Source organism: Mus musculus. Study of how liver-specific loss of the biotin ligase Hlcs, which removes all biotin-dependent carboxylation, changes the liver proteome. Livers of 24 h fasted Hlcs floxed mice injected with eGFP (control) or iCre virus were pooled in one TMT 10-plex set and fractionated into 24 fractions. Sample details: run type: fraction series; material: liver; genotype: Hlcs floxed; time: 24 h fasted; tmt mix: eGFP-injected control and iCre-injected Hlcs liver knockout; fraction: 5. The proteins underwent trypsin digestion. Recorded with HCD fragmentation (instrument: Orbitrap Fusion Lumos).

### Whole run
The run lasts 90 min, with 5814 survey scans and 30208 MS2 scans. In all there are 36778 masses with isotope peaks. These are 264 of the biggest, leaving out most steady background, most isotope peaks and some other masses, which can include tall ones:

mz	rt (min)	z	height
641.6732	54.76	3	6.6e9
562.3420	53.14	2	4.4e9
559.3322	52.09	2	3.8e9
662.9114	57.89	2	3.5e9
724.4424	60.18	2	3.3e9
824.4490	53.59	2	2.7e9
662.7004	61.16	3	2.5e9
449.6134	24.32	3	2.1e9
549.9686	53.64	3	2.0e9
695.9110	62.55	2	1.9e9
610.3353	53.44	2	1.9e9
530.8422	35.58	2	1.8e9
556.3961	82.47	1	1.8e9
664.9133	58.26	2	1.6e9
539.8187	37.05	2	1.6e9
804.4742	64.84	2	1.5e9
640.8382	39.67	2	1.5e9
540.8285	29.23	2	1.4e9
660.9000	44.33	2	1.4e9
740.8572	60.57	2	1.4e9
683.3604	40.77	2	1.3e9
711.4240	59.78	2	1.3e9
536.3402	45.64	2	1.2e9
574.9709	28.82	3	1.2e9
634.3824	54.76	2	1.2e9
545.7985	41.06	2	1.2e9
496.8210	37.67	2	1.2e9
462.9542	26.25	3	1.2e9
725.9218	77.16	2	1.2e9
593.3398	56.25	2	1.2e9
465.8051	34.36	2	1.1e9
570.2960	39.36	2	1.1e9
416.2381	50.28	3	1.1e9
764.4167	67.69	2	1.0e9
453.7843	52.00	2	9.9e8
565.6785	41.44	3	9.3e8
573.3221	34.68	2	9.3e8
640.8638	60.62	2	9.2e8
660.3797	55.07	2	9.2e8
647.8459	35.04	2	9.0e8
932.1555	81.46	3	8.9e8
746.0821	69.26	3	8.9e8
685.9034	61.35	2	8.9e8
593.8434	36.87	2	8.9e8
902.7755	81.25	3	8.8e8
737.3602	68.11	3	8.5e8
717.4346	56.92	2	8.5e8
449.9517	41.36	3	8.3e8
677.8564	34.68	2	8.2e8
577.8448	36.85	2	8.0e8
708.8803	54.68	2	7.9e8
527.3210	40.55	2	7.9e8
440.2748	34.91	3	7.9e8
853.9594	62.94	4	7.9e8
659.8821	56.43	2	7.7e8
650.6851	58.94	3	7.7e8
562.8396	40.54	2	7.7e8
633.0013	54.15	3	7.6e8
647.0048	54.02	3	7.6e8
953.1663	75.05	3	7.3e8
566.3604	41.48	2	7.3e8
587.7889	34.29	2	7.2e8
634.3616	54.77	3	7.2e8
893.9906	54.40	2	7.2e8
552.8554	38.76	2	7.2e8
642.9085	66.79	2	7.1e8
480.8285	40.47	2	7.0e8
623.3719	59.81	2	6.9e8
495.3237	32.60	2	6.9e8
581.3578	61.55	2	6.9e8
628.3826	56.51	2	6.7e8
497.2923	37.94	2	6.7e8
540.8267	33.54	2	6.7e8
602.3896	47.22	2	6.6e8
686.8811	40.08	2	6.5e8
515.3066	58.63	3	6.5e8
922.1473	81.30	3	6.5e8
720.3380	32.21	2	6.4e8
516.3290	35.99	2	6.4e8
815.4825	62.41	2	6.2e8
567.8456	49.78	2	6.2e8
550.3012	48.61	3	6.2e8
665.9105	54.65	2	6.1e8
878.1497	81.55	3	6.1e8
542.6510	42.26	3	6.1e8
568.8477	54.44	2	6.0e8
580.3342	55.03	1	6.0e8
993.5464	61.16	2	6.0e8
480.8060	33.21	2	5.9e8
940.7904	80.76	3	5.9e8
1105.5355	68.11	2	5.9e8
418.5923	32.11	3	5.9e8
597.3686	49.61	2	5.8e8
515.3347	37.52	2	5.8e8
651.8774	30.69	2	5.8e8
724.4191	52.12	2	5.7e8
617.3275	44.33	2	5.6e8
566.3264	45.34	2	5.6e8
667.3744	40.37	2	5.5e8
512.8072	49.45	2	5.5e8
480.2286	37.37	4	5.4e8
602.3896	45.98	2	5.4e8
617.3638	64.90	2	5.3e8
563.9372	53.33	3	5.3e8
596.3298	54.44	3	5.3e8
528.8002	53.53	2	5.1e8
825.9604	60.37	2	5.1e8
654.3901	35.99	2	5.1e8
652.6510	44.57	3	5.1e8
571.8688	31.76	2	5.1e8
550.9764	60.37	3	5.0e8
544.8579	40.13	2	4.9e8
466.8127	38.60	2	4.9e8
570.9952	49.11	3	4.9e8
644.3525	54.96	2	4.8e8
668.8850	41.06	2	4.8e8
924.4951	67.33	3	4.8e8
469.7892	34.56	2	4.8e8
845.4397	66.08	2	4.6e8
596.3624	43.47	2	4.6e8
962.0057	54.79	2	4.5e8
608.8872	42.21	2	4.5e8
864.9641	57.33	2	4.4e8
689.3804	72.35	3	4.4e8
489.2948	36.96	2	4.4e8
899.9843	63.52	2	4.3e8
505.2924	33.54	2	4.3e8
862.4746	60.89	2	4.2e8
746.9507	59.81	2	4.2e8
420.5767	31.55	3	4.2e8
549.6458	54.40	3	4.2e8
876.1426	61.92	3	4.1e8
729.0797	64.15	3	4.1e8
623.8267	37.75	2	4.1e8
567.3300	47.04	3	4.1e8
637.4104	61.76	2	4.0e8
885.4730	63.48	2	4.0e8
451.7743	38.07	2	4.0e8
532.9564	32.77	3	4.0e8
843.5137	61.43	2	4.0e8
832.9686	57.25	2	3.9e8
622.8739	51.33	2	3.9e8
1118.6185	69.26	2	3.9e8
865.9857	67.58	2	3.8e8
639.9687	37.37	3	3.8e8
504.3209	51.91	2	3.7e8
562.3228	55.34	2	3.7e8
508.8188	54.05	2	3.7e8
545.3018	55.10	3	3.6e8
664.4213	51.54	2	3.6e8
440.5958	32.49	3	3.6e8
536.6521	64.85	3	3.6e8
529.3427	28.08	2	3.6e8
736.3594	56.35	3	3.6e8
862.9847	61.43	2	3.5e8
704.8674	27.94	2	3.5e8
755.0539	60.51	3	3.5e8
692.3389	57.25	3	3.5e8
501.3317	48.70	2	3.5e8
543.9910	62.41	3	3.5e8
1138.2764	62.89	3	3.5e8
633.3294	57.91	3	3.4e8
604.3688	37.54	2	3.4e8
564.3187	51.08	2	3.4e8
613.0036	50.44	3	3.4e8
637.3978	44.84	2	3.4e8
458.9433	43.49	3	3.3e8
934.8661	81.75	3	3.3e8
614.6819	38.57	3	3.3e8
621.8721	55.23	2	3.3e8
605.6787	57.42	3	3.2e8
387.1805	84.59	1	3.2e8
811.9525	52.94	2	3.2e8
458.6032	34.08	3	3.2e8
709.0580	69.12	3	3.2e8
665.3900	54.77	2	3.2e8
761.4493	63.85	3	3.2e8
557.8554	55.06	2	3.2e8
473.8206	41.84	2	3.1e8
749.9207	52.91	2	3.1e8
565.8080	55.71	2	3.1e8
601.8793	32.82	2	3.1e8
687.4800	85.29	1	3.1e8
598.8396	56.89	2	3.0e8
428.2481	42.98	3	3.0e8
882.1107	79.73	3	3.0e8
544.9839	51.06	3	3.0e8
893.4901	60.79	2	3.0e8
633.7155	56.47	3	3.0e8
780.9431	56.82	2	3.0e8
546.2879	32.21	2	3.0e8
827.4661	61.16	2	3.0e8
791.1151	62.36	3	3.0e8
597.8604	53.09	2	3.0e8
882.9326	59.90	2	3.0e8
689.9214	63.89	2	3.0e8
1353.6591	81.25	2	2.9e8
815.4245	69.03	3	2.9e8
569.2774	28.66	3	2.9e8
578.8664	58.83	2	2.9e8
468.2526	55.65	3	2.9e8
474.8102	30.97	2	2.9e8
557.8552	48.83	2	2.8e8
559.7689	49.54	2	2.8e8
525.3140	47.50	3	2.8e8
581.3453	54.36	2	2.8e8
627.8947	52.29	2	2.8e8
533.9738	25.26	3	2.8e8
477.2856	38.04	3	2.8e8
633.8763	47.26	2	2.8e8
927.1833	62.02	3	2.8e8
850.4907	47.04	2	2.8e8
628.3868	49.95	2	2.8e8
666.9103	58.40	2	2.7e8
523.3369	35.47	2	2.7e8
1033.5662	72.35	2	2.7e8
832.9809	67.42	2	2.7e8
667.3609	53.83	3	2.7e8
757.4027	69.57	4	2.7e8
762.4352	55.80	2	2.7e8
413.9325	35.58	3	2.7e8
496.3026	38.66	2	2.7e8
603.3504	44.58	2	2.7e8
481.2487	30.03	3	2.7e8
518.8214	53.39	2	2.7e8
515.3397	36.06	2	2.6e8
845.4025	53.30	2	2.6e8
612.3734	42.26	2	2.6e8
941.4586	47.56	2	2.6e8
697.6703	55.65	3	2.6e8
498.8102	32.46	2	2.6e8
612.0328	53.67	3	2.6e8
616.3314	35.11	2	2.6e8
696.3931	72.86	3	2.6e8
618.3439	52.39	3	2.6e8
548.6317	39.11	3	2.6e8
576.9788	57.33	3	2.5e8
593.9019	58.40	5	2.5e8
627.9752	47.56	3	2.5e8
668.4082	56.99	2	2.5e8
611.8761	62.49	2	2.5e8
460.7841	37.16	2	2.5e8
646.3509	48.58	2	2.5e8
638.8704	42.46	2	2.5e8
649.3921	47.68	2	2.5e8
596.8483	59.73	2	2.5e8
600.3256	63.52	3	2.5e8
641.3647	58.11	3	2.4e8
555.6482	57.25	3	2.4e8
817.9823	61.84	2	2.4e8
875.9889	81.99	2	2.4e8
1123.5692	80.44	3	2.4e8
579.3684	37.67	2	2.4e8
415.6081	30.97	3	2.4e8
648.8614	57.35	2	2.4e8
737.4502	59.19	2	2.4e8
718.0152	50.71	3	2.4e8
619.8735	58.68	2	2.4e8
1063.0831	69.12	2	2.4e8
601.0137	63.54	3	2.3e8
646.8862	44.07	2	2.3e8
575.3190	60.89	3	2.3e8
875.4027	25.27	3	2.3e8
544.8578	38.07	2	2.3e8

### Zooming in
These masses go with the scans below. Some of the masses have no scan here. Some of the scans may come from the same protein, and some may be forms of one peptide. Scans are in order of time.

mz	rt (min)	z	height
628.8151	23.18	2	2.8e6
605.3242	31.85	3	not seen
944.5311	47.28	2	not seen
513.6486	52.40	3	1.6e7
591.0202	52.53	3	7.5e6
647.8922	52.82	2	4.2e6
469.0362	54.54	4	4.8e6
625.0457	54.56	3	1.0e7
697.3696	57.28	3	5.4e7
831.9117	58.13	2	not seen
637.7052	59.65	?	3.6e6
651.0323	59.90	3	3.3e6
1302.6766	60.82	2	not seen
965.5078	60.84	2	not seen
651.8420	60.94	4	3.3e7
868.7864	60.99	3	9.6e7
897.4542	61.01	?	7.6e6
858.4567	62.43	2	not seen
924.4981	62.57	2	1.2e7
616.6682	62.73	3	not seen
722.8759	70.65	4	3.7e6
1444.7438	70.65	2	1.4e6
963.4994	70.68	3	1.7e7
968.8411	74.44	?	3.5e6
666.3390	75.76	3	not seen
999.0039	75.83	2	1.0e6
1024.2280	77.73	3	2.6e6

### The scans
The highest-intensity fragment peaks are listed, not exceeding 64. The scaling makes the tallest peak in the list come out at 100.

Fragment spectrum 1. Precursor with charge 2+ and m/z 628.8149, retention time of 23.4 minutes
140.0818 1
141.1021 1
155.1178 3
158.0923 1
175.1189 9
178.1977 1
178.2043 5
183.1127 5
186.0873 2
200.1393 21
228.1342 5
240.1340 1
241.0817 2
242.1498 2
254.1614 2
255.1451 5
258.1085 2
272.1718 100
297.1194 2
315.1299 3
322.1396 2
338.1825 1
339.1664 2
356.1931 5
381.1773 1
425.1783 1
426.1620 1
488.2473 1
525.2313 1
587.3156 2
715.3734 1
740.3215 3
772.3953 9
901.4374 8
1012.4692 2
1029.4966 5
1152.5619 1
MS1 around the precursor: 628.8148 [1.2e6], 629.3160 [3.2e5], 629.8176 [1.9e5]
Candidate: no reliable match

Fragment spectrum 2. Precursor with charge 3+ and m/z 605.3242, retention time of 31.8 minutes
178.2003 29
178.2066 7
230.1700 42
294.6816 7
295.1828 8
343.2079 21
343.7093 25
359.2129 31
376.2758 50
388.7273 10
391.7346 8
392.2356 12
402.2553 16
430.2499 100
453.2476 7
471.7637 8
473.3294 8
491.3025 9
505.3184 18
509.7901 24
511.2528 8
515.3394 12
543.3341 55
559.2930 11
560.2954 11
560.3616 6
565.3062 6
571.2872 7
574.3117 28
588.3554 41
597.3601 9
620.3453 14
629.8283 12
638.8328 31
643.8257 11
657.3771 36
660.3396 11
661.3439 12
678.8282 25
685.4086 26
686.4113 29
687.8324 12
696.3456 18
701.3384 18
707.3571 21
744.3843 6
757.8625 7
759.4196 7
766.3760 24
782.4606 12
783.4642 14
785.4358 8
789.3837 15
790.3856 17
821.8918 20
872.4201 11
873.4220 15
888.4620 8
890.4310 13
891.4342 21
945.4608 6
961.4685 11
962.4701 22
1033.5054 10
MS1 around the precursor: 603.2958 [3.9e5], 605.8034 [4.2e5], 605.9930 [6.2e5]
Candidate: [+229.1629]-AEETETAAPPPDK[+229.1629], probability 98%
Marked peaks: {"430.2499": "b2", "376.2758": "y1", "230.1700": "cleaved tag", "588.3554": "y3", "685.4086": "y4", "343.2079": "y4++", "402.2553": "a2", "789.3837": "b5", "890.4310": "b6", "782.4606": "y5", "559.2930": "b3", "961.4685": "b7", "872.4201": "b6-H2O", "660.3396": "b4", "491.3025": "y2", "391.7346": "y5++", "294.6816": "y3++"}

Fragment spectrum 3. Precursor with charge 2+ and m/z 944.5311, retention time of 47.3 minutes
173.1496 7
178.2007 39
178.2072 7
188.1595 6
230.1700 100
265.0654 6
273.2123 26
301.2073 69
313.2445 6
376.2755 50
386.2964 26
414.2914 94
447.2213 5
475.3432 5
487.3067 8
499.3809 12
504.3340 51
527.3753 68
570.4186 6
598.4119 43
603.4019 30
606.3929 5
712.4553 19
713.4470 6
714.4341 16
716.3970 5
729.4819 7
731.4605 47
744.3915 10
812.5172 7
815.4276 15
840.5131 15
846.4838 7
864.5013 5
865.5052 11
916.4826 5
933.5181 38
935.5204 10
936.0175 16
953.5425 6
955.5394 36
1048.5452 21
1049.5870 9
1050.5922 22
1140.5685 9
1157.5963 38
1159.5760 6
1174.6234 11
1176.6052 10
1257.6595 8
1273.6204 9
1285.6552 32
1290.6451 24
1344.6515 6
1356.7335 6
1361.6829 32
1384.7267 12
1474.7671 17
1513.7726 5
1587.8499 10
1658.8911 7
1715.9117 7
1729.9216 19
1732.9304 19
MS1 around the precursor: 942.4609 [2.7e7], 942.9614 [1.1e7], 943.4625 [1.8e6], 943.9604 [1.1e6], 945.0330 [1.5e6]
Candidate: [+229.1629]-ALLANQDSDQVQK[+229.1629], probability 99%
Marked peaks: {"230.1700": "cleaved tag", "414.2914": "b2", "301.2073": "b1", "527.3753": "b3", "504.3340": "y2", "376.2755": "y1", "731.4605": "y4", "598.4119": "b4", "1157.5963": "b9", "933.5181": "y6", "955.5394": "b7", "1361.6829": "y10", "1285.6552": "b10", "603.4019": "y3", "386.2964": "a2", "273.2123": "a1", "1290.6451": "y9", "1048.5452": "y7", "712.4553": "b5", "1474.7671": "y11", "714.4341": "y4-NH3", "936.0175": "parent-NH3++", "840.5131": "b6", "1384.7267": "b11", "499.3809": "a3", "1587.8499": "y12", "1176.6052": "y8", "935.5204": "parent-H2O++", "1140.5685": "b9-NH3", "1273.6204": "y9-NH3", "487.3067": "y2-NH3", "1257.6595": "a10", "846.4838": "y5", "812.5172": "a6", "1159.5760": "y8-NH3", "713.4470": "y4-H2O", "570.4186": "a4", "1344.6515": "y10-NH3", "1356.7335": "a11"}

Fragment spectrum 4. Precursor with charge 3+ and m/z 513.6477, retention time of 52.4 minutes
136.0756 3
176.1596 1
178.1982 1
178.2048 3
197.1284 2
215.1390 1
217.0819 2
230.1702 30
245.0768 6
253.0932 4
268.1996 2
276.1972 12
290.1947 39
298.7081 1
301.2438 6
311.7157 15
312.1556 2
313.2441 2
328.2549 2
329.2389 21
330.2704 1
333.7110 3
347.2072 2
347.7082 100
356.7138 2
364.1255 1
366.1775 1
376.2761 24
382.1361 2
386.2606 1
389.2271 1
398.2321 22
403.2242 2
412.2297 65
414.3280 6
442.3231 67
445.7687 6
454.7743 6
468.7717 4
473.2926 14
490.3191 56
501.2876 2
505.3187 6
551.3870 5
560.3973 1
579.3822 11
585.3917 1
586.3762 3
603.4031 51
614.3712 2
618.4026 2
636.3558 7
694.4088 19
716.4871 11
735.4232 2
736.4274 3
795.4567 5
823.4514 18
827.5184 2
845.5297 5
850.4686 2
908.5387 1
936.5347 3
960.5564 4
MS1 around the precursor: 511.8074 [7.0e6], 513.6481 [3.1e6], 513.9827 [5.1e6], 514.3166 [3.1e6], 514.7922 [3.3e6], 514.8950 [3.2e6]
Candidate: [+229.1629]-VLHDEILNK[+229.1629], probability 99%
Marked peaks: {"347.7082": "b4++", "442.3231": "b2", "412.2297": "b5++", "490.3191": "y2", "603.4031": "y3", "290.1947": "b3++", "230.1702": "cleaved tag", "376.2761": "y1", "329.2389": "b1", "694.4088": "b4", "823.4514": "b5", "473.2926": "y2-NH3", "579.3822": "b3", "716.4871": "y4", "301.2438": "a1", "414.3280": "a2", "245.0768": "internal-DE", "551.3870": "a3", "795.4567": "a5", "845.5297": "y5", "253.0932": "internal-HD", "468.7717": "b6++", "960.5564": "y6", "586.3762": "y3-NH3", "936.5347": "b6", "403.2242": "b5-H2O++", "382.1361": "internal-HDE", "827.5184": "y5-H2O", "217.0819": "internal-DE-CO", "908.5387": "a6", "366.1775": "internal-LHD", "364.1255": "internal-HDE-H2O", "585.3917": "y3-H2O"}

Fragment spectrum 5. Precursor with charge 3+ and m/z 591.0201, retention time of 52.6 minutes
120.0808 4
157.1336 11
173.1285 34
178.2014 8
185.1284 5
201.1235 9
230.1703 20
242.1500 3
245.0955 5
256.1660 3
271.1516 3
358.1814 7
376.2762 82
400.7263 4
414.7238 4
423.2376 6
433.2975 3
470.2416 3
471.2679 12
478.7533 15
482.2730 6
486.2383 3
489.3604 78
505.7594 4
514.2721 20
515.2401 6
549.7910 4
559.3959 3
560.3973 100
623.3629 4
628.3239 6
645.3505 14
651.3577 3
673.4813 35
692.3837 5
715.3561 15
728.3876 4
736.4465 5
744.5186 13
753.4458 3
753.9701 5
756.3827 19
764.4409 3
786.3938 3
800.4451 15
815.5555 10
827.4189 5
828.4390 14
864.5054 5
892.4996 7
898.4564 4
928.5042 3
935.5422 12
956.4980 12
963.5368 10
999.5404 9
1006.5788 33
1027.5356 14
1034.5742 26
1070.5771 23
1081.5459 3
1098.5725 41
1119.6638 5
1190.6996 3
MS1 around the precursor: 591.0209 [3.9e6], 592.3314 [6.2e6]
Candidate: SINRPM[+15.9949]LQAAIALK[+229.1629], probability 95%
Marked peaks: {"560.3973": "y3", "376.2762": "y1", "489.3604": "y2", "1098.5725": "b10", "673.4813": "y4", "173.1285": "a2", "1034.5742": "b10-CH4SO", "1070.5771": "a10", "230.1703": "cleaved tag", "514.2721": "b9++", "715.3561": "b6", "800.4451": "a7", "478.7533": "b8++", "828.4390": "b7", "1027.5356": "b9", "744.5186": "y5", "956.4980": "b8", "471.2679": "b4", "157.1336": "internal-AI-CO", "963.5368": "b9-CH4SO", "815.5555": "y6", "999.5404": "a9", "201.1235": "b2", "358.1814": "b6++", "892.4996": "b8-CH4SO", "515.2401": "internal-NRPM[+15.9949]", "245.0955": "internal-PM[+15.9949]", "185.1284": "internal-AI", "549.7910": "b10++", "505.7594": "b9-NH3++", "414.7238": "b7++", "928.5042": "a8", "486.2383": "internal-PM[+15.9949]LQ", "256.1660": "internal-AAI", "242.1500": "internal-LQ", "271.1516": "internal-NR", "764.4409": "b7-CH4SO", "651.3577": "b6-CH4SO", "470.2416": "b8-NH3++", "1081.5459": "b10-NH3"}

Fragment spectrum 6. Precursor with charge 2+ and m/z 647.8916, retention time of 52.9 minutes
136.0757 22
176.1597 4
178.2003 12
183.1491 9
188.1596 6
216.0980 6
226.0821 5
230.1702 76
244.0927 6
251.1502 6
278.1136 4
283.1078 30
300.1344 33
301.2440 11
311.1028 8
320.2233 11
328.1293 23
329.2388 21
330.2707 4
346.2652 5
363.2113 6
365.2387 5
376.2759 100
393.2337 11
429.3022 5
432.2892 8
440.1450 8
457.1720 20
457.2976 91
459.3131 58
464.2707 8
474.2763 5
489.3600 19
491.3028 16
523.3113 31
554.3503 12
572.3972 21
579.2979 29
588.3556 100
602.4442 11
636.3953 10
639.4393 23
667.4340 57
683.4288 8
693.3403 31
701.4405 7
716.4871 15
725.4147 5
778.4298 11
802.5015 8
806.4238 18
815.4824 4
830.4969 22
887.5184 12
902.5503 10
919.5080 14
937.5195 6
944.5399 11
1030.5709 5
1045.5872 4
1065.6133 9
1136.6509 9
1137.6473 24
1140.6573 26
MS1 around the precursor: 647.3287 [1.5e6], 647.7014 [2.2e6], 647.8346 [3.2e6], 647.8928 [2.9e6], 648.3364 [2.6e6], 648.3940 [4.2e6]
Candidate: [+229.1629]-YADNILK[+229.1629], probability 99%
Marked peaks: {"376.2759": "y1", "230.1702": "cleaved tag", "693.3403": "b4", "579.2979": "b3", "136.0757": "imm Y", "489.3600": "y2", "806.4238": "b5", "716.4871": "y4", "919.5080": "b6", "393.2337": "b1", "778.4298": "a5", "602.4442": "y3", "902.5503": "y6", "464.2707": "b2", "365.2387": "a1"}

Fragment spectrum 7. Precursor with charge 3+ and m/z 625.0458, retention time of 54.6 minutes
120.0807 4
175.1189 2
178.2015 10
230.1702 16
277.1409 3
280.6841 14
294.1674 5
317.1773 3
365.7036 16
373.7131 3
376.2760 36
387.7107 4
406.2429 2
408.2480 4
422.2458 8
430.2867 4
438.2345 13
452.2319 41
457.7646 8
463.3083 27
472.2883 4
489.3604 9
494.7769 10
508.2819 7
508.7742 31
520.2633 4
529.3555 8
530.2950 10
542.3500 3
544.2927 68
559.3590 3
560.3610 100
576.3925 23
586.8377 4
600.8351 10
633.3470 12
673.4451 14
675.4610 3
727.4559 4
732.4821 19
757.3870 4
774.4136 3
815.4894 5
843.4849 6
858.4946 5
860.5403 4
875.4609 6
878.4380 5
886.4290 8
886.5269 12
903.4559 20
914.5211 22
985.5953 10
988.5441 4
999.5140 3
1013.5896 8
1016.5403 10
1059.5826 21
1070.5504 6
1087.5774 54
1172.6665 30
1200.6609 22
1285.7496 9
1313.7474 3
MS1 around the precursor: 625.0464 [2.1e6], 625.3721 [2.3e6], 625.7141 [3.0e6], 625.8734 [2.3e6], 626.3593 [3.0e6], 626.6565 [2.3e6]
Candidate: HRPELPLAVQGVSLK[+229.1629], probability 99%
Marked peaks: {"376.2760": "y1", "576.3925": "y3", "914.5211": "b8", "732.4821": "y5", "230.1702": "cleaved tag", "365.7036": "b6++", "633.3470": "b5", "886.5269": "a8", "985.5953": "a9", "489.3604": "y2", "422.2458": "b7++", "1013.5896": "b9", "457.7646": "b8++", "843.4849": "b7", "815.4894": "a7", "294.1674": "b2", "860.5403": "y6", "520.2633": "b4", "675.4610": "y4", "317.1773": "b5++", "277.1409": "b2-NH3"}

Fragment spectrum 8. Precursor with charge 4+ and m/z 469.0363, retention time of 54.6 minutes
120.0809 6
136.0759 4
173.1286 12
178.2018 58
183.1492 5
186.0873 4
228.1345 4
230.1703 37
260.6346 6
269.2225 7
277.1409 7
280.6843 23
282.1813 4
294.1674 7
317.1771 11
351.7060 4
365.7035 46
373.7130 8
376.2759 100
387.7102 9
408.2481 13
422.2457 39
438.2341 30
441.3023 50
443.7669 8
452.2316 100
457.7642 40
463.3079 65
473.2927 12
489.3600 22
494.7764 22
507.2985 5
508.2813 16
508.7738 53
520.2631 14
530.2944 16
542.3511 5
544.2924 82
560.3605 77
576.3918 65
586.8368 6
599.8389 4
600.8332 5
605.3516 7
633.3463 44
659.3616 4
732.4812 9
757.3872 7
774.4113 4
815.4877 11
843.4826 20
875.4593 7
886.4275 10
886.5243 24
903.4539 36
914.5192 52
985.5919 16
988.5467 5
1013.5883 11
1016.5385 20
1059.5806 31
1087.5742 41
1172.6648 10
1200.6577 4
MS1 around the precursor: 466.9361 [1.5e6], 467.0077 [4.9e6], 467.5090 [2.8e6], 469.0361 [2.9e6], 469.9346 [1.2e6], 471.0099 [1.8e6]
Same neutral mass as scan 7, at another charge and at about the same time. The peaks in common include scan 7's b7++, b8, b8++, b9, y1, y2, y3 and y5.
Candidate: HRPELPLAVQGVSLK[+229.1629], probability 99%
Marked peaks: {"376.2759": "y1", "576.3918": "y3", "914.5192": "b8", "365.7035": "b6++", "633.3463": "b5", "457.7642": "b8++", "422.2457": "b7++", "230.1703": "cleaved tag", "886.5243": "a8", "489.3600": "y2", "843.4826": "b7", "985.5919": "a9", "520.2631": "b4", "1013.5883": "b9", "317.1771": "b5++", "815.4877": "a7", "732.4812": "y5", "277.1409": "b2-NH3", "294.1674": "b2", "605.3516": "a5", "260.6346": "b4++", "507.2985": "b9++", "599.8389": "b11++", "282.1813": "internal-PLA"}

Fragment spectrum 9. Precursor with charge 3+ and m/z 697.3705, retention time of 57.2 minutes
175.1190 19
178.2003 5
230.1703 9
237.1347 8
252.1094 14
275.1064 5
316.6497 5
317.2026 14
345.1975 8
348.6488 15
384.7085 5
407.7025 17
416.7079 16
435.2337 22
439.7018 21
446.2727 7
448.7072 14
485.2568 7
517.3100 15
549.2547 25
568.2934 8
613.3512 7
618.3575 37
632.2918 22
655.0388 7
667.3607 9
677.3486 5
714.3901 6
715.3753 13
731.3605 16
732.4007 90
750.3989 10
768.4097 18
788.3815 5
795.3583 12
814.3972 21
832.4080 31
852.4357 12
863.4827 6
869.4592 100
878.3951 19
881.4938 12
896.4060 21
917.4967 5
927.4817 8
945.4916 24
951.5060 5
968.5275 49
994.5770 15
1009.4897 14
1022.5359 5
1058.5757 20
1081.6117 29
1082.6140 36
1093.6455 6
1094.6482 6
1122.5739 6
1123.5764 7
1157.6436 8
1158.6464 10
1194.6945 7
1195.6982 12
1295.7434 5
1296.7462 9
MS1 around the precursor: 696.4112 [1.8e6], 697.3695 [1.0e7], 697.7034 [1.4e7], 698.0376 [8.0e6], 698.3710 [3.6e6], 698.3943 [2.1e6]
Candidate: [+229.1629]-DM[+15.9949]GM[+15.9949]VTILVHNTASALR, probability 99%
Marked peaks: {"869.4592": "y8", "732.4007": "y7", "968.5275": "y9", "618.3575": "y6", "1082.6140": "y10 13C", "832.4080": "b6-CH4SO", "1081.6117": "y10", "549.2547": "b3", "945.4916": "b7-CH4SO", "435.2337": "y8++", "632.2918": "b4-CH4SO", "896.4060": "b6", "814.3972": "b13-NH3++", "1058.5757": "b8-CH4SO", "878.3951": "b6-H2O", "175.1190": "y1", "731.3605": "b5-CH4SO", "517.3100": "y5", "1009.4897": "b7", "317.2026": "a1", "252.1094": "internal-HN", "715.3753": "y7-NH3", "795.3583": "b5", "852.4357": "y8-NH3", "1158.6464": "b9-CH4SO 13C", "230.1703": "cleaved tag", "345.1975": "b1", "1157.6436": "b9-CH4SO", "237.1347": "internal-VH", "1194.6945": "y11", "1123.5764": "b8 13C", "446.2727": "y4", "485.2568": "b3-CH4SO", "714.3901": "y7-H2O", "1122.5739": "b8", "951.5060": "y9-NH3", "1295.7434": "y12"}

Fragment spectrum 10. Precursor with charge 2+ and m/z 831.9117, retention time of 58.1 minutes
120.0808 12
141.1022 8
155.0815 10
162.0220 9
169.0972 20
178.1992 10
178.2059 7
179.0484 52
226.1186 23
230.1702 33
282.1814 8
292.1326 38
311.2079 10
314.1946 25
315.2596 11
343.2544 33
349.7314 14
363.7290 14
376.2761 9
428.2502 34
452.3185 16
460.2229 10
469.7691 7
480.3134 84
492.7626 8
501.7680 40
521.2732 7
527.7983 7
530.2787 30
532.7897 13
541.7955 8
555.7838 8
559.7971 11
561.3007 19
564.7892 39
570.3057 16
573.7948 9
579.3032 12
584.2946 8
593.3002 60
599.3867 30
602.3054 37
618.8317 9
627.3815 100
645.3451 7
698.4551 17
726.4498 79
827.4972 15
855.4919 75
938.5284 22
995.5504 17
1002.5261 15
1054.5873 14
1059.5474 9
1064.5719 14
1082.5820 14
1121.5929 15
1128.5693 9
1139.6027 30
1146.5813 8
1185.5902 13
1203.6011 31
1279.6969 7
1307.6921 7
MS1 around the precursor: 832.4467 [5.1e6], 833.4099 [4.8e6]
Candidate: [+229.1629]-LHFVEM[+15.9949]GSGPALC[+57.0215], probability 99%
Marked peaks: {"627.3815": "b3", "480.3134": "b2", "726.4498": "b4", "855.4919": "b5", "593.3002": "b9-H2O++", "179.0484": "y1", "501.7680": "b6++", "564.7892": "b8-H2O++", "292.1326": "y2", "602.3054": "b9++", "343.2544": "b1", "230.1702": "cleaved tag", "1203.6011": "b9", "599.3867": "a3", "1139.6027": "b9-CH4SO", "530.2787": "b7++", "226.1186": "internal-GPA", "938.5284": "b6-CH4SO", "169.0972": "internal-PA", "698.4551": "a4", "995.5504": "b7-CH4SO", "452.3185": "a2", "1002.5261": "b6", "827.4972": "a5", "1082.5820": "b8-CH4SO", "1185.5902": "b9-H2O", "120.0808": "imm F", "315.2596": "a1", "155.0815": "internal-GP", "460.2229": "y4", "1128.5693": "b8-H2O", "573.7948": "b8++", "1059.5474": "b7", "282.1814": "internal-PAL", "1146.5813": "b8", "492.7626": "b6-H2O++", "141.1022": "internal-PA-CO", "521.2732": "b7-H2O++", "1307.6921": "b11-CH4SO"}

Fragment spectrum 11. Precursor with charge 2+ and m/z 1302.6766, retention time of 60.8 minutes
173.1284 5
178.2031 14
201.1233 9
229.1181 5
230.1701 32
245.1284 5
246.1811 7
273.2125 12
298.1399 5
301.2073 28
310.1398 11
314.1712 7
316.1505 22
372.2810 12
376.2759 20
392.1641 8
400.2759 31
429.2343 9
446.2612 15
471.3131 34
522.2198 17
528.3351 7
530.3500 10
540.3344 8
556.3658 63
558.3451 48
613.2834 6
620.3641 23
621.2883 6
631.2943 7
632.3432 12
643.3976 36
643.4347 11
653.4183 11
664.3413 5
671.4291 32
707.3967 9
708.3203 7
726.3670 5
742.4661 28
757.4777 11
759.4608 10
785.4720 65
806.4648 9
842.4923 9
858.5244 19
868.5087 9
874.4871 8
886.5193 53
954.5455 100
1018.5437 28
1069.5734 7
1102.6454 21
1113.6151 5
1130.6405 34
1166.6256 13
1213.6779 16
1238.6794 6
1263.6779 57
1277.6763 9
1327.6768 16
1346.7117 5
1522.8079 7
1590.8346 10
Candidate: [+229.1629]-AVASLNTPFM[+15.9949]PPDPDVSPM[+15.9949]K[+229.1629], probability 99%
Marked peaks: {"954.5455": "y7-CH4SO", "785.4720": "b6", "556.3658": "y3-CH4SO", "1263.6779": "y10-CH4SO", "886.5193": "b7", "558.3451": "b4", "643.3976": "y4-CH4SO", "1130.6405": "b9", "471.3131": "b3", "671.4291": "b5", "230.1701": "cleaved tag", "400.2759": "b2", "742.4661": "y5-CH4SO", "301.2073": "b1", "1018.5437": "y7", "620.3641": "y3", "1102.6454": "a9", "376.2759": "y1", "858.5244": "a7", "522.2198": "internal-PPDPD", "1327.6768": "y10", "1213.6779": "b10-CH4SO", "1166.6256": "y9-CH4SO", "372.2810": "a2", "632.3432": "y10-CH4SO++", "273.2125": "a1", "653.4183": "b5-H2O", "643.4347": "a5", "757.4777": "a6", "310.1398": "internal-PPD", "530.3500": "a4", "707.3967": "y4", "1277.6763": "b10", "806.4648": "y5", "868.5087": "b7-H2O", "201.1233": "internal-SL", "392.1641": "internal-PFM[+15.9949]", "540.3344": "b4-H2O", "1069.5734": "y8-CH4SO", "1522.8079": "b13-CH4SO", "621.2883": "internal-PPDPDV", "245.1284": "internal-PF", "173.1284": "internal-SL-CO", "664.3413": "y10++", "1113.6151": "b9-NH3"}

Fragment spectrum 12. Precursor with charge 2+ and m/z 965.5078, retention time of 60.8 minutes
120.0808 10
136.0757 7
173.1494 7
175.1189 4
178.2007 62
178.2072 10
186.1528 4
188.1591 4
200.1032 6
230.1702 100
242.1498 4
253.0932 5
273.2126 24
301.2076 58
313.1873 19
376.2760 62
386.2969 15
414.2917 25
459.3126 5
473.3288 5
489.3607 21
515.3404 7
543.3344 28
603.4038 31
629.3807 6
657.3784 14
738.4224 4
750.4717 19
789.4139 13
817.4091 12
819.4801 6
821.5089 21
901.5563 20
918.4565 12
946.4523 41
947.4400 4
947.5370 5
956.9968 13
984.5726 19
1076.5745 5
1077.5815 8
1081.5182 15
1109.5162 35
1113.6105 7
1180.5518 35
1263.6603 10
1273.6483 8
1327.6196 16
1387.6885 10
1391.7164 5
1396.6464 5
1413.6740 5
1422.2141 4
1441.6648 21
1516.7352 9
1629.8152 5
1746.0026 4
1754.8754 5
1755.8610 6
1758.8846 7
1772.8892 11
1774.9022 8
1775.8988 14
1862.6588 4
Candidate: [+229.1629]-AIENC[+57.0215]EYAFNLK[+229.1629], probability 99%
Marked peaks: {"230.1702": "cleaved tag", "376.2760": "y1", "301.2076": "b1", "946.4523": "b6", "1109.5162": "b7", "1180.5518": "b8", "603.4038": "y3", "543.3344": "b3", "414.2917": "b2", "273.2126": "a1", "1441.6648": "b10", "489.3607": "y2", "821.5089": "y5", "984.5726": "y6", "750.4717": "y4", "1327.6196": "b9", "386.2969": "a2", "1081.5182": "a7", "657.3784": "b4", "789.4139": "a5", "956.9968": "parent-NH3++", "918.4565": "a6", "817.4091": "b5", "120.0808": "imm F", "1387.6885": "y9", "1516.7352": "y10", "1273.6483": "y8", "1113.6105": "y7", "136.0757": "imm Y", "515.3404": "a3", "629.3807": "a4", "1629.8152": "y11", "1413.6740": "a10"}

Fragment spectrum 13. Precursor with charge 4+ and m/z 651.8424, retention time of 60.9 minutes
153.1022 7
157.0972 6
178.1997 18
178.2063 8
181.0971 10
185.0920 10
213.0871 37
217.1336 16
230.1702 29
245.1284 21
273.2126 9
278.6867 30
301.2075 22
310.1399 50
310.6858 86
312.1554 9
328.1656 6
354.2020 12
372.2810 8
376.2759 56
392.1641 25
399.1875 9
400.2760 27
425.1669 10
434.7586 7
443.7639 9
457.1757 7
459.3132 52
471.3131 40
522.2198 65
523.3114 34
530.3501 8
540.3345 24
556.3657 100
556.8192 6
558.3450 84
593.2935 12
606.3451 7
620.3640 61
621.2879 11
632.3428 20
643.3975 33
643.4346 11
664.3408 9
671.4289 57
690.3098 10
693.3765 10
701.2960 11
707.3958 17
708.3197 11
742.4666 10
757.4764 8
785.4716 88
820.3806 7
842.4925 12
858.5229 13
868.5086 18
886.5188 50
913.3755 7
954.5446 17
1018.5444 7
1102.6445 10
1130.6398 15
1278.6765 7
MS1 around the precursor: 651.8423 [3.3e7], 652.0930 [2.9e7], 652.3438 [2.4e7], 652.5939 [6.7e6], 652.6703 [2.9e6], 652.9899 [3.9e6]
Same neutral mass as scan 11, at another charge and at about the same time. Shared peaks include that scan's b6, b7, b9, y1, y3, y4, y7 and y10++.
Candidate: [+229.1629]-AVASLNTPFM[+15.9949]PPDPDVSPM[+15.9949]K[+229.1629], probability 99%
Marked peaks: {"556.3657": "y3-CH4SO", "785.4716": "b6", "310.6858": "y3++", "558.3450": "b4", "522.2198": "internal-PPDPD", "620.3640": "y3", "671.4289": "b5", "376.2759": "y1", "459.3132": "y2-CH4SO", "310.1399": "internal-PPD", "886.5188": "b7", "471.3131": "b3", "213.0871": "internal-PD", "523.3114": "y2", "643.3975": "y4-CH4SO", "278.6867": "y3-CH4SO++", "230.1702": "cleaved tag", "400.2760": "b2", "392.1641": "internal-PFM[+15.9949]", "540.3345": "b4-H2O", "301.2075": "b1", "245.1284": "internal-PF", "632.3428": "y10-CH4SO++", "868.5086": "b7-H2O", "707.3958": "y4", "954.5446": "y7-CH4SO", "217.1336": "internal-PF-CO", "1130.6398": "b9", "858.5229": "a7", "354.2020": "y4++", "643.4346": "a5", "701.2960": "internal-PFM[+15.9949]PPD", "621.2879": "internal-PPDPDV", "185.0920": "internal-SP", "425.1669": "internal-PDPD", "742.4666": "y5-CH4SO", "1102.6445": "a9", "312.1554": "internal-PDV", "664.3408": "y10++", "273.2126": "a1", "399.1875": "internal-PDVS", "372.2810": "a2", "757.4764": "a6", "530.3501": "a4", "457.1757": "internal-M[+15.9949]PPD", "1018.5444": "y7", "157.0972": "internal-SP-CO"}

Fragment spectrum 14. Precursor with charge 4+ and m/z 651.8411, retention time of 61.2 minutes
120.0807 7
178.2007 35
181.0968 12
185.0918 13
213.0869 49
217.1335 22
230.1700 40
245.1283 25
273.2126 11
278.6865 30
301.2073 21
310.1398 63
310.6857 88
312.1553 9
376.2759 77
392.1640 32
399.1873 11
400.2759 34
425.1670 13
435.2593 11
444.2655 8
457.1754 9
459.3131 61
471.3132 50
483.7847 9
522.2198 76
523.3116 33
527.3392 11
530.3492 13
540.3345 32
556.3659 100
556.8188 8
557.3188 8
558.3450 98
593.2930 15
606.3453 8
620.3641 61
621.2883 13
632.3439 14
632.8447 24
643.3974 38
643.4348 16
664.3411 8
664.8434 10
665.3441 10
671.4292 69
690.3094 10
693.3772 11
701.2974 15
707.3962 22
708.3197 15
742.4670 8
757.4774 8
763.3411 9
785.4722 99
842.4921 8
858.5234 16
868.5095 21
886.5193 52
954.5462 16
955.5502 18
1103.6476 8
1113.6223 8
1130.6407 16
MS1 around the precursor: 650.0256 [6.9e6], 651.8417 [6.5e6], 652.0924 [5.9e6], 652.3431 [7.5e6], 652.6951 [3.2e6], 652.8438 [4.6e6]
Same neutral mass as scan 11, in a different charge state and at about the same time. Shared peaks include scan 11's b5, b6, b7, b9, y1, y3, y4 and y10++.
Candidate: [+229.1629]-AVASLNTPFM[+15.9949]PPDPDVSPM[+15.9949]K[+229.1629], probability 99%
Marked peaks: {"556.3659": "y3-CH4SO", "785.4722": "b6", "558.3450": "b4", "310.6857": "y3++", "376.2759": "y1", "522.2198": "internal-PPDPD", "671.4292": "b5", "310.1398": "internal-PPD", "459.3131": "y2-CH4SO", "620.3641": "y3", "886.5193": "b7", "471.3132": "b3", "213.0869": "internal-PD", "230.1700": "cleaved tag", "643.3974": "y4-CH4SO", "400.2759": "b2", "523.3116": "y2", "540.3345": "b4-H2O", "392.1640": "internal-PFM[+15.9949]", "278.6865": "y3-CH4SO++", "245.1283": "internal-PF", "217.1335": "internal-PF-CO", "707.3962": "y4", "301.2073": "b1", "868.5095": "b7-H2O", "955.5502": "y7-CH4SO 13C", "954.5462": "y7-CH4SO", "858.5234": "a7", "1130.6407": "b9", "643.4348": "a5", "701.2974": "internal-PFM[+15.9949]PPD", "632.3439": "y10-CH4SO++", "425.1670": "internal-PDPD", "185.0918": "internal-SP", "530.3492": "a4", "621.2883": "internal-PPDPDV", "273.2126": "a1", "399.1873": "internal-PDVS", "665.3441": "y10++ 13C2", "664.8434": "y10++ 13C", "312.1553": "internal-PDV", "457.1754": "internal-M[+15.9949]PPD", "742.4670": "y5-CH4SO", "1113.6223": "b9-NH3", "757.4774": "a6", "664.3411": "y10++", "120.0807": "imm F"}

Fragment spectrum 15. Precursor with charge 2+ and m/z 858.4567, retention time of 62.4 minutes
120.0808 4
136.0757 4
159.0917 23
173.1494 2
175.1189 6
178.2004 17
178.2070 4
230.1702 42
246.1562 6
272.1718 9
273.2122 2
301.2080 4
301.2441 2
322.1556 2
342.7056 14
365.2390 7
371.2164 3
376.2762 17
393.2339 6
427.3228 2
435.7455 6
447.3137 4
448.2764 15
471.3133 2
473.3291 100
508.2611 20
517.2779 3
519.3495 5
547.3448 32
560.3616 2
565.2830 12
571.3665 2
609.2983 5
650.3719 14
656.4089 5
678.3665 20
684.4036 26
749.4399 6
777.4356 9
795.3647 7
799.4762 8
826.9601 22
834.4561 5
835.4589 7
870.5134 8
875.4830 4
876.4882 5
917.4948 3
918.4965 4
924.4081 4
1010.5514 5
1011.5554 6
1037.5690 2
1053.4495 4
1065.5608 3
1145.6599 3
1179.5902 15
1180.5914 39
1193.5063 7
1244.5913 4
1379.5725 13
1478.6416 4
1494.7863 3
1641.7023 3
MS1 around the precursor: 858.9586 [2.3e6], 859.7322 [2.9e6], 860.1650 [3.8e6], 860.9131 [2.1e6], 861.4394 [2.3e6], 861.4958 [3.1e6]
Candidate: [+229.1629]-YDGLVGM[+15.9949]FDPK[+229.1629], probability 99%
Marked peaks: {"473.3291": "y2", "230.1702": "cleaved tag", "678.3665": "b4", "508.2611": "b2", "376.2762": "y1", "1179.5902": "b9-CH4SO", "650.3719": "a4", "565.2830": "b3", "777.4356": "b5", "365.2390": "a1", "749.4399": "a5", "393.2339": "b1", "834.4561": "b6", "876.4882": "y6-CH4SO 13C", "875.4830": "y6-CH4SO", "120.0808": "imm F", "136.0757": "imm Y", "917.4948": "b7-CH4SO"}
Apparently also in the isolation window: [+229.1629]-AFVHWYVGEGM[+15.9949]EEGEFSEAR [z=3] - y1 175.1189, y2 246.1562, b2 448.2764, b3 547.3448, y5 609.2983, b4 684.4036, y7 795.3647, y8 924.4081, y9 1053.4495

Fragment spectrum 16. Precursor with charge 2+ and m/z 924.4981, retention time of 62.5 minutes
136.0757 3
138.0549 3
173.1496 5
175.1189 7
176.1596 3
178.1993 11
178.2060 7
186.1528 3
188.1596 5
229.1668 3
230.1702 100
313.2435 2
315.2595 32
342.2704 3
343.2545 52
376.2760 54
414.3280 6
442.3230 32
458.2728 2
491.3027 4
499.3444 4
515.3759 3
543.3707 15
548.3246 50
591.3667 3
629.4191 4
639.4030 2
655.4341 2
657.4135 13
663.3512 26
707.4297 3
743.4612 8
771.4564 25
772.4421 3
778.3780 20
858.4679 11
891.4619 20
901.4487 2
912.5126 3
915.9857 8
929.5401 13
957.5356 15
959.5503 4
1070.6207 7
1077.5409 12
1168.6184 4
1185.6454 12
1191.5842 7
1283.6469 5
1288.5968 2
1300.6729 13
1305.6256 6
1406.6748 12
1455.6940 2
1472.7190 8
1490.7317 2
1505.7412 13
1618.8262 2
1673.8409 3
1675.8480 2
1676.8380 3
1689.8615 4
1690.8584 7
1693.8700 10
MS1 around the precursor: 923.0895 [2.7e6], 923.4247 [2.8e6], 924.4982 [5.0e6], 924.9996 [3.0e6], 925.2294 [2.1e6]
Candidate: [+229.1629]-IVTNNWLDDGDK[+229.1629], probability 99%
Marked peaks: {"230.1702": "cleaved tag", "376.2760": "y1", "343.2545": "b1", "548.3246": "y3", "315.2595": "a1", "442.3230": "b2", "663.3512": "y4", "771.4564": "b5", "891.4619": "y6", "778.3780": "y5", "957.5356": "b6", "543.3707": "b3", "929.5401": "a6", "1300.6729": "b9", "657.4135": "b4", "1505.7412": "y11", "1406.6748": "y10", "1185.6454": "b8", "1077.5409": "y7", "915.9857": "parent-NH3++", "1472.7190": "b11", "743.4612": "a5", "1191.5842": "y8", "1070.6207": "b7", "1305.6256": "y9", "414.3280": "a2", "1283.6469": "b9-NH3", "1168.6184": "b8-NH3", "491.3027": "y2", "629.4191": "a4", "515.3759": "a3", "639.4030": "b4-H2O", "1288.5968": "y9-NH3", "1455.6940": "b11-NH3"}

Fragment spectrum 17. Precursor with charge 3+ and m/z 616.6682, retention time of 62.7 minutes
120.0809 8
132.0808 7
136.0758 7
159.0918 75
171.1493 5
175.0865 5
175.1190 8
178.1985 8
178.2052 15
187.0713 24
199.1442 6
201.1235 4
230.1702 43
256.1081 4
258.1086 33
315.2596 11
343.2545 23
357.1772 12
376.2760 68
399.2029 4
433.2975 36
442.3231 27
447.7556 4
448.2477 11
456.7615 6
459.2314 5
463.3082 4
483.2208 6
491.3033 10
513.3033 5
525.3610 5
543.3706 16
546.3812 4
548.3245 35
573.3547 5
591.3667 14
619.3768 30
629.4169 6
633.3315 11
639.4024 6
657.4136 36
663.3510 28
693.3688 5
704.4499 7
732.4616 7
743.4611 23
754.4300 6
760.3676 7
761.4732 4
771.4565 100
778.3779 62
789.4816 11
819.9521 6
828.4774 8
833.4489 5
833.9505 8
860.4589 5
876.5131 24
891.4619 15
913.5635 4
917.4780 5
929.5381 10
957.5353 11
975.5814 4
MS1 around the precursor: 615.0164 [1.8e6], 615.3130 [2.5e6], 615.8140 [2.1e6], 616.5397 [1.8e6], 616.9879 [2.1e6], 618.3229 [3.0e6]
The same neutral mass as scan 16, at another charge and at about the same time. Recurring here: scan 16's b5, b6, y1, y2, y3, y4, y5 and y6.
Candidate: [+229.1629]-IVTNNWLDDGDK[+229.1629], probability 99%
Marked peaks: {"771.4565": "b5", "159.0918": "imm W", "376.2760": "y1", "778.3779": "y5", "230.1702": "cleaved tag", "657.4136": "b4", "548.3245": "y3", "663.3510": "y4", "442.3231": "b2", "343.2545": "b1", "743.4611": "a5", "543.3706": "b3", "891.4619": "y6", "315.2596": "a1", "957.5353": "b6", "929.5381": "a6", "491.3033": "y2", "760.3676": "y5-H2O", "754.4300": "b5-NH3", "639.4024": "b4-H2O", "629.4169": "a4", "525.3610": "b3-H2O", "201.1235": "internal-VT"}

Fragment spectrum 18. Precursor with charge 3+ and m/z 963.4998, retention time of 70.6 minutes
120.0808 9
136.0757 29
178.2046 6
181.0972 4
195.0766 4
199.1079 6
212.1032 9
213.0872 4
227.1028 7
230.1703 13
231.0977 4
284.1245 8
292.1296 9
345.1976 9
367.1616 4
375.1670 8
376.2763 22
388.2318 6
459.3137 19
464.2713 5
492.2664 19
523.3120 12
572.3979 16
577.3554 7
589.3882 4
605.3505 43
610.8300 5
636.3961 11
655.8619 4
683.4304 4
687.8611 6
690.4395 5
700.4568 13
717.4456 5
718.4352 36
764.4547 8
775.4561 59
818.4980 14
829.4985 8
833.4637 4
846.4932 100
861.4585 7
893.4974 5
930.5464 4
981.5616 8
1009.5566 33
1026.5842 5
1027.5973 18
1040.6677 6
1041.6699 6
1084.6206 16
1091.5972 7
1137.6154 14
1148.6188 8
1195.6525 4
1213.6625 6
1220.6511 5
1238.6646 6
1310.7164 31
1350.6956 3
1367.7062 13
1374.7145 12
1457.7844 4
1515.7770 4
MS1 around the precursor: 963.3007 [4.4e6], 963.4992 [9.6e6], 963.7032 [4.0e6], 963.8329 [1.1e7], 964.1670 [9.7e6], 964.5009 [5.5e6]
Candidate: [+229.1629]-DFLLGAYQTEFPEGPTEQLM[+15.9949]K[+229.1629], probability 99%
Marked peaks: {"846.4932": "b6", "775.4561": "b5", "605.3505": "b3", "718.4352": "b4", "1009.5566": "b7", "1310.7164": "y10-CH4SO", "136.0757": "imm Y", "376.2763": "y1", "492.2664": "b2", "459.3137": "y2-CH4SO", "1027.5973": "y7-CH4SO", "572.3979": "y3-CH4SO", "1084.6206": "y8-CH4SO", "1137.6154": "b8", "818.4980": "a6", "700.4568": "y4-CH4SO", "230.1703": "cleaved tag", "1367.7062": "b10", "523.3120": "y2", "1374.7145": "y10", "636.3961": "y3", "345.1976": "b1", "120.0808": "imm F", "292.1296": "internal-YQ", "829.4985": "y5-CH4SO", "284.1245": "internal-PEG", "1148.6188": "y8", "981.5616": "a7", "764.4547": "y4", "1091.5972": "y7", "227.1028": "internal-PE", "577.3554": "a3", "199.1079": "internal-PT", "687.8611": "y10++", "1238.6646": "b9", "1213.6625": "y9-CH4SO", "1220.6511": "b9-H2O", "464.2713": "a2", "893.4974": "y5", "690.4395": "a4", "181.0972": "internal-PT-H2O", "213.0872": "internal-TE-H2O", "231.0977": "internal-TE", "930.5464": "y6-CH4SO", "655.8619": "y10-CH4SO++", "1457.7844": "y11-CH4SO"}

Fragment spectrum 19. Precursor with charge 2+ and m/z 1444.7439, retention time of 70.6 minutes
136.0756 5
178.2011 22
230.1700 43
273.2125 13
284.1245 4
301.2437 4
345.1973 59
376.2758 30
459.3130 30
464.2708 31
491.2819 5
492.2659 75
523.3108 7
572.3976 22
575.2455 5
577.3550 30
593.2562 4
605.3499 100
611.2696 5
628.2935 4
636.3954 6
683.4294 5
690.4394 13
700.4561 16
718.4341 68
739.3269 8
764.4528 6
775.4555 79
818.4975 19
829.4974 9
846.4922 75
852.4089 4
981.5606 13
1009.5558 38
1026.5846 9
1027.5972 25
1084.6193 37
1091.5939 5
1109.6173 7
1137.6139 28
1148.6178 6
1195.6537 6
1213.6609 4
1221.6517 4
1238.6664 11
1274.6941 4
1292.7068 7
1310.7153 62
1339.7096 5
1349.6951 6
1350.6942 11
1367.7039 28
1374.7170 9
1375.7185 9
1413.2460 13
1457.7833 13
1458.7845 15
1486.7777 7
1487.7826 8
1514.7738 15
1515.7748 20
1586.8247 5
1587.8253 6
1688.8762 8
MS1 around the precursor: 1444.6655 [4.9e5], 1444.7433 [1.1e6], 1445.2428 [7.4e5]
The same neutral mass as scan 18, in a different charge state and at about the same time. Recurring here: scan 18's b10, y1, y2, y3, y4, y7, y8 and y10.
Candidate: [+229.1629]-DFLLGAYQTEFPEGPTEQLM[+15.9949]K[+229.1629], probability 99%
Marked peaks: {"605.3499": "b3", "775.4555": "b5", "492.2659": "b2", "846.4922": "b6", "718.4341": "b4", "1310.7153": "y10-CH4SO", "345.1973": "b1", "230.1700": "cleaved tag", "1009.5558": "b7", "1084.6193": "y8-CH4SO", "464.2708": "a2", "376.2758": "y1", "577.3550": "a3", "459.3130": "y2-CH4SO", "1367.7039": "b10", "1137.6139": "b8", "1027.5972": "y7-CH4SO", "572.3976": "y3-CH4SO", "1515.7748": "b11 13C", "818.4975": "a6", "700.4561": "y4-CH4SO", "1514.7738": "b11", "1458.7845": "y11-CH4SO 13C", "1457.7833": "y11-CH4SO", "690.4394": "a4", "981.5606": "a7", "1238.6664": "b9", "1375.7185": "y10 13C", "829.4974": "y5-CH4SO", "1374.7170": "y10", "1487.7826": "a11 13C", "1109.6173": "a8", "523.3108": "y2", "1486.7777": "a11", "1349.6951": "b10-H2O", "1148.6178": "y8", "1587.8253": "y12-CH4SO 13C", "764.4528": "y4", "636.3954": "y3", "1091.5939": "y7", "1339.7096": "a10", "136.0756": "imm Y", "1586.8247": "y12-CH4SO", "611.2696": "internal-PEGPTE", "1213.6609": "y9-CH4SO", "284.1245": "internal-PEG"}

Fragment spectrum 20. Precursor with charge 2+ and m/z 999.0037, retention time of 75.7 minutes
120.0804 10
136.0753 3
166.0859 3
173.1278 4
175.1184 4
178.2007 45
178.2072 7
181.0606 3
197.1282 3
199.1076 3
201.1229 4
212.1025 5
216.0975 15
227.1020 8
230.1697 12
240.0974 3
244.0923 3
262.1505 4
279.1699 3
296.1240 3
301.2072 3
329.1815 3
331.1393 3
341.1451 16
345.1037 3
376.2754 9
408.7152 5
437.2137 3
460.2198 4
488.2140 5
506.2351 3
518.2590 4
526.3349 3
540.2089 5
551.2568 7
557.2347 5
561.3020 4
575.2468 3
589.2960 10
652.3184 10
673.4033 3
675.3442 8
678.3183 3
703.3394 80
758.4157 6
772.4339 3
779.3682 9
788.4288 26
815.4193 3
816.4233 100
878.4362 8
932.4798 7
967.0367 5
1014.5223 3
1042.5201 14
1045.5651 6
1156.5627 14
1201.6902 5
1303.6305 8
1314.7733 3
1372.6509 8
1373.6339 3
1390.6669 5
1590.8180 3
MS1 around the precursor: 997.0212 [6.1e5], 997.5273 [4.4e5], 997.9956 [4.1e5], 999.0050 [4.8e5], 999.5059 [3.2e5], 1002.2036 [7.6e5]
Candidate: [+229.1629]-AC[+57.0215]GANLPENFSISQIF, probability 99%
Marked peaks: {"816.4233": "b6", "703.3394": "b5", "788.4288": "a6", "341.1451": "internal-PEN", "216.0975": "internal-SQ", "1156.5627": "b9", "1042.5201": "b8", "230.1697": "cleaved tag", "589.2960": "b4", "120.0804": "imm F", "227.1020": "internal-PE", "675.3442": "a5", "1372.6509": "b11-H2O", "1303.6305": "b10", "1390.6669": "b11", "488.2140": "internal-PENF", "201.1229": "internal-SI", "561.3020": "a4", "518.2590": "b3", "173.1278": "internal-SI-CO", "279.1699": "y2", "301.2072": "b1", "244.0923": "internal-EN", "199.1076": "internal-PE-CO", "329.1815": "internal-ISQ", "1014.5223": "a8", "166.0859": "y1", "1373.6339": "b11-NH3", "575.2468": "internal-PENFS"}

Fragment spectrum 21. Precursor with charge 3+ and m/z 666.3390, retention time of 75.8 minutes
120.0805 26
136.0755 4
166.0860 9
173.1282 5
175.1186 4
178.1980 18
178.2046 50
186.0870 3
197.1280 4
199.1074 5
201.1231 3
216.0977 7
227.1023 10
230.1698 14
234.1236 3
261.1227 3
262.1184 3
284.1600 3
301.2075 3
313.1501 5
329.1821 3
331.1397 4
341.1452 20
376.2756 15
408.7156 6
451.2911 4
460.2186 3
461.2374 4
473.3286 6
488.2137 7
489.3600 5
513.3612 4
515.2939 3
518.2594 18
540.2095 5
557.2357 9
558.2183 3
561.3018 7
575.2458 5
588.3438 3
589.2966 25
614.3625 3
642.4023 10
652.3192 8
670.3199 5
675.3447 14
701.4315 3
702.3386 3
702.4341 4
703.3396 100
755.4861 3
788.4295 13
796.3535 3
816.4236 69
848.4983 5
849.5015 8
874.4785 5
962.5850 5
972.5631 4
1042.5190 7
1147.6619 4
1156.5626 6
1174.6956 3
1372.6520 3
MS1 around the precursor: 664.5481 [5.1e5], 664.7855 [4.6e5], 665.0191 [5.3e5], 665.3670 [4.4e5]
Same neutral mass as scan 20, at another charge and at about the same time. Shared peaks include scan 20's b1, b3, b4, b5, b6, b8, b9 and y1.
Candidate: [+229.1629]-AC[+57.0215]GANLPENFSISQIF, probability 99%
Marked peaks: {"703.3396": "b5", "816.4236": "b6", "120.0805": "imm F", "589.2966": "b4", "341.1452": "internal-PEN", "518.2594": "b3", "230.1698": "cleaved tag", "675.3447": "a5", "788.4295": "a6", "227.1023": "internal-PE", "166.0860": "y1", "216.0977": "internal-SQ", "1042.5190": "b8", "561.3018": "a4", "488.2137": "internal-PENF", "1156.5626": "b9", "199.1074": "internal-PE-CO", "173.1282": "internal-SI-CO", "575.2458": "internal-PENFS", "461.2374": "b2", "301.2075": "b1", "262.1184": "internal-NF", "186.0870": "internal-AN", "1372.6520": "b11-H2O", "329.1821": "internal-ISQ", "234.1236": "internal-NF-CO", "201.1231": "internal-SI"}

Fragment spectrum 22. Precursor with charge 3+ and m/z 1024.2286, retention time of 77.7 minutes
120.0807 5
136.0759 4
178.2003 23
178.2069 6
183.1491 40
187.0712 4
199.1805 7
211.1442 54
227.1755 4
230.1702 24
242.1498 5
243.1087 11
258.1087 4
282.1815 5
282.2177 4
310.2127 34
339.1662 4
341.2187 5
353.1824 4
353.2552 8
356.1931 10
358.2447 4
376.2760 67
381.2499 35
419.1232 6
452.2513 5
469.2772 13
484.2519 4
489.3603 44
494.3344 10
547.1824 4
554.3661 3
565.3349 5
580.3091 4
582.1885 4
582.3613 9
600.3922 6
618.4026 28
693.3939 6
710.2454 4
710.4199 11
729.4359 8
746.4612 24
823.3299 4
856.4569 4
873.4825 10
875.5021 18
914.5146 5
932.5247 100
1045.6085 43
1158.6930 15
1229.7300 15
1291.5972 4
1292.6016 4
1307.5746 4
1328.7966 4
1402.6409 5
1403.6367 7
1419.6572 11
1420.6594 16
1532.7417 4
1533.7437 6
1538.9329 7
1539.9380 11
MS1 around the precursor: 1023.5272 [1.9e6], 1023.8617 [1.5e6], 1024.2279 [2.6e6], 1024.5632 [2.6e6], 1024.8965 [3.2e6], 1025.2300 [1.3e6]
Candidate: LLNQLQYC[+57.0215]EEAGIPLVAIIGEQELK[+229.1629], probability 99%
Marked peaks: {"932.5247": "y6", "376.2760": "y1", "211.1442": "internal-IP", "489.3603": "y2", "1045.6085": "y7", "183.1491": "internal-IP-CO", "381.2499": "internal-GIPL", "310.2127": "internal-PLV", "618.4026": "y3", "746.4612": "y4", "230.1702": "cleaved tag", "875.5021": "y5", "1420.6594": "b12 13C", "1158.6930": "y8", "1229.7300": "y9", "469.2772": "b4", "243.1087": "internal-NQ", "710.4199": "b6", "1539.9380": "y12 13C", "1419.6572": "b12", "494.3344": "internal-PLVAI", "873.4825": "b7", "356.1931": "internal-LNQ", "582.3613": "b5", "729.4359": "y4-NH3", "199.1805": "a2", "1403.6367": "b12-NH3 13C", "1538.9329": "y12", "693.3939": "b6-NH3", "419.1232": "internal-C[+57.0215]EE", "600.3922": "y3-H2O", "1533.7437": "b13 13C", "914.5146": "y6-H2O", "1402.6409": "b12-NH3", "565.3349": "b5-NH3", "242.1498": "internal-QL", "452.2513": "b4-NH3", "341.2187": "b3", "1292.6016": "b10 13C", "258.1087": "internal-EQ", "1328.7966": "y10", "136.0759": "imm Y", "227.1755": "b2", "856.4569": "b7-NH3", "484.2519": "internal-NQLQ", "1291.5972": "b10", "582.1885": "internal-YC[+57.0215]EE", "1532.7417": "b13", "187.0712": "internal-GE", "554.3661": "a5"}

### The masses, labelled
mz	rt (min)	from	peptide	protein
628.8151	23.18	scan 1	no label	-
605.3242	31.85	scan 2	[+229.1629]-AEETETAAPPPDK[+229.1629]	Ppp4r2
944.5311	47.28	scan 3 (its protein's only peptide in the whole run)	[+229.1629]-ALLANQDSDQVQK[+229.1629]	Sars2 (rests on one peptide)
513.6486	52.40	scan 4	[+229.1629]-VLHDEILNK[+229.1629]	Slc35a3
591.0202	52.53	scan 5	SINRPM[+15.9949]LQAAIALK[+229.1629]	Ephx2
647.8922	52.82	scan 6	[+229.1629]-YADNILK[+229.1629]	Slc35a3 (or a close relative)
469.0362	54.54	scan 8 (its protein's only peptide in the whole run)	HRPELPLAVQGVSLK[+229.1629]	Abcc6 (rests on one peptide)
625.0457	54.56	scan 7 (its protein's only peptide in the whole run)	HRPELPLAVQGVSLK[+229.1629]	Abcc6 (rests on one peptide)
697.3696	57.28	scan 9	[+229.1629]-DM[+15.9949]GM[+15.9949]VTILVHNTASALR	Ephx2
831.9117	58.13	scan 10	[+229.1629]-LHFVEM[+15.9949]GSGPALC[+57.0215]	Ephx2
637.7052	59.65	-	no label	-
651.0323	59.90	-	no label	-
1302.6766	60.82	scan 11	[+229.1629]-AVASLNTPFM[+15.9949]PPDPDVSPM[+15.9949]K[+229.1629]	Ephx2
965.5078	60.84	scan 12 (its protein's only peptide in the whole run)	[+229.1629]-AIENC[+57.0215]EYAFNLK[+229.1629]	Smad2 (rests on one peptide)
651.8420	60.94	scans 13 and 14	[+229.1629]-AVASLNTPFM[+15.9949]PPDPDVSPM[+15.9949]K[+229.1629]	Ephx2
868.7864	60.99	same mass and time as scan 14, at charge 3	[+229.1629]-AVASLNTPFM[+15.9949]PPDPDVSPM[+15.9949]K[+229.1629]	Ephx2
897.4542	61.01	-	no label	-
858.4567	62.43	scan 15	[+229.1629]-YDGLVGM[+15.9949]FDPK[+229.1629]	Hars1
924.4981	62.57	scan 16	[+229.1629]-IVTNNWLDDGDK[+229.1629]	Ephx2
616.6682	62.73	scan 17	[+229.1629]-IVTNNWLDDGDK[+229.1629]	Ephx2
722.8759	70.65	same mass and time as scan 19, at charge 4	[+229.1629]-DFLLGAYQTEFPEGPTEQLM[+15.9949]K[+229.1629]	Ephx2
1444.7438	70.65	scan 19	[+229.1629]-DFLLGAYQTEFPEGPTEQLM[+15.9949]K[+229.1629]	Ephx2
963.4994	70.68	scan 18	[+229.1629]-DFLLGAYQTEFPEGPTEQLM[+15.9949]K[+229.1629]	Ephx2
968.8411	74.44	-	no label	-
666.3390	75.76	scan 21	[+229.1629]-AC[+57.0215]GANLPENFSISQIF	Ephx2
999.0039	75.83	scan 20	[+229.1629]-AC[+57.0215]GANLPENFSISQIF	Ephx2
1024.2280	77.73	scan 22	LLNQLQYC[+57.0215]EEAGIPLVAIIGEQELK[+229.1629]	Hars1

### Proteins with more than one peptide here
- Scans 4 and 6: 2 peptides of UDP-N-acetylglucosamine transporter (Slc35a3, Q8R1T4). These scans cover residues 72-80 and 265-271 of its 326 residues. 1 of the peptides could also come from a close relative.
- Scans 5, 9, 10, 11, 13, 14, 16, 17, 18, 19, 20 and 21: 7 peptides of Bifunctional epoxide hydrolase 2 (Ephx2, P34914). These scans cover residues 35-55, 77-92, 100-113, 121-132, 195-211, 248-260 and 352-371 of its 554 residues.
- Scans 15 and 22: 2 peptides of Histidine--tRNA ligase, cytoplasmic (Hars1, Q61035). These scans cover residues 363-373 and 448-472 of its 509 residues.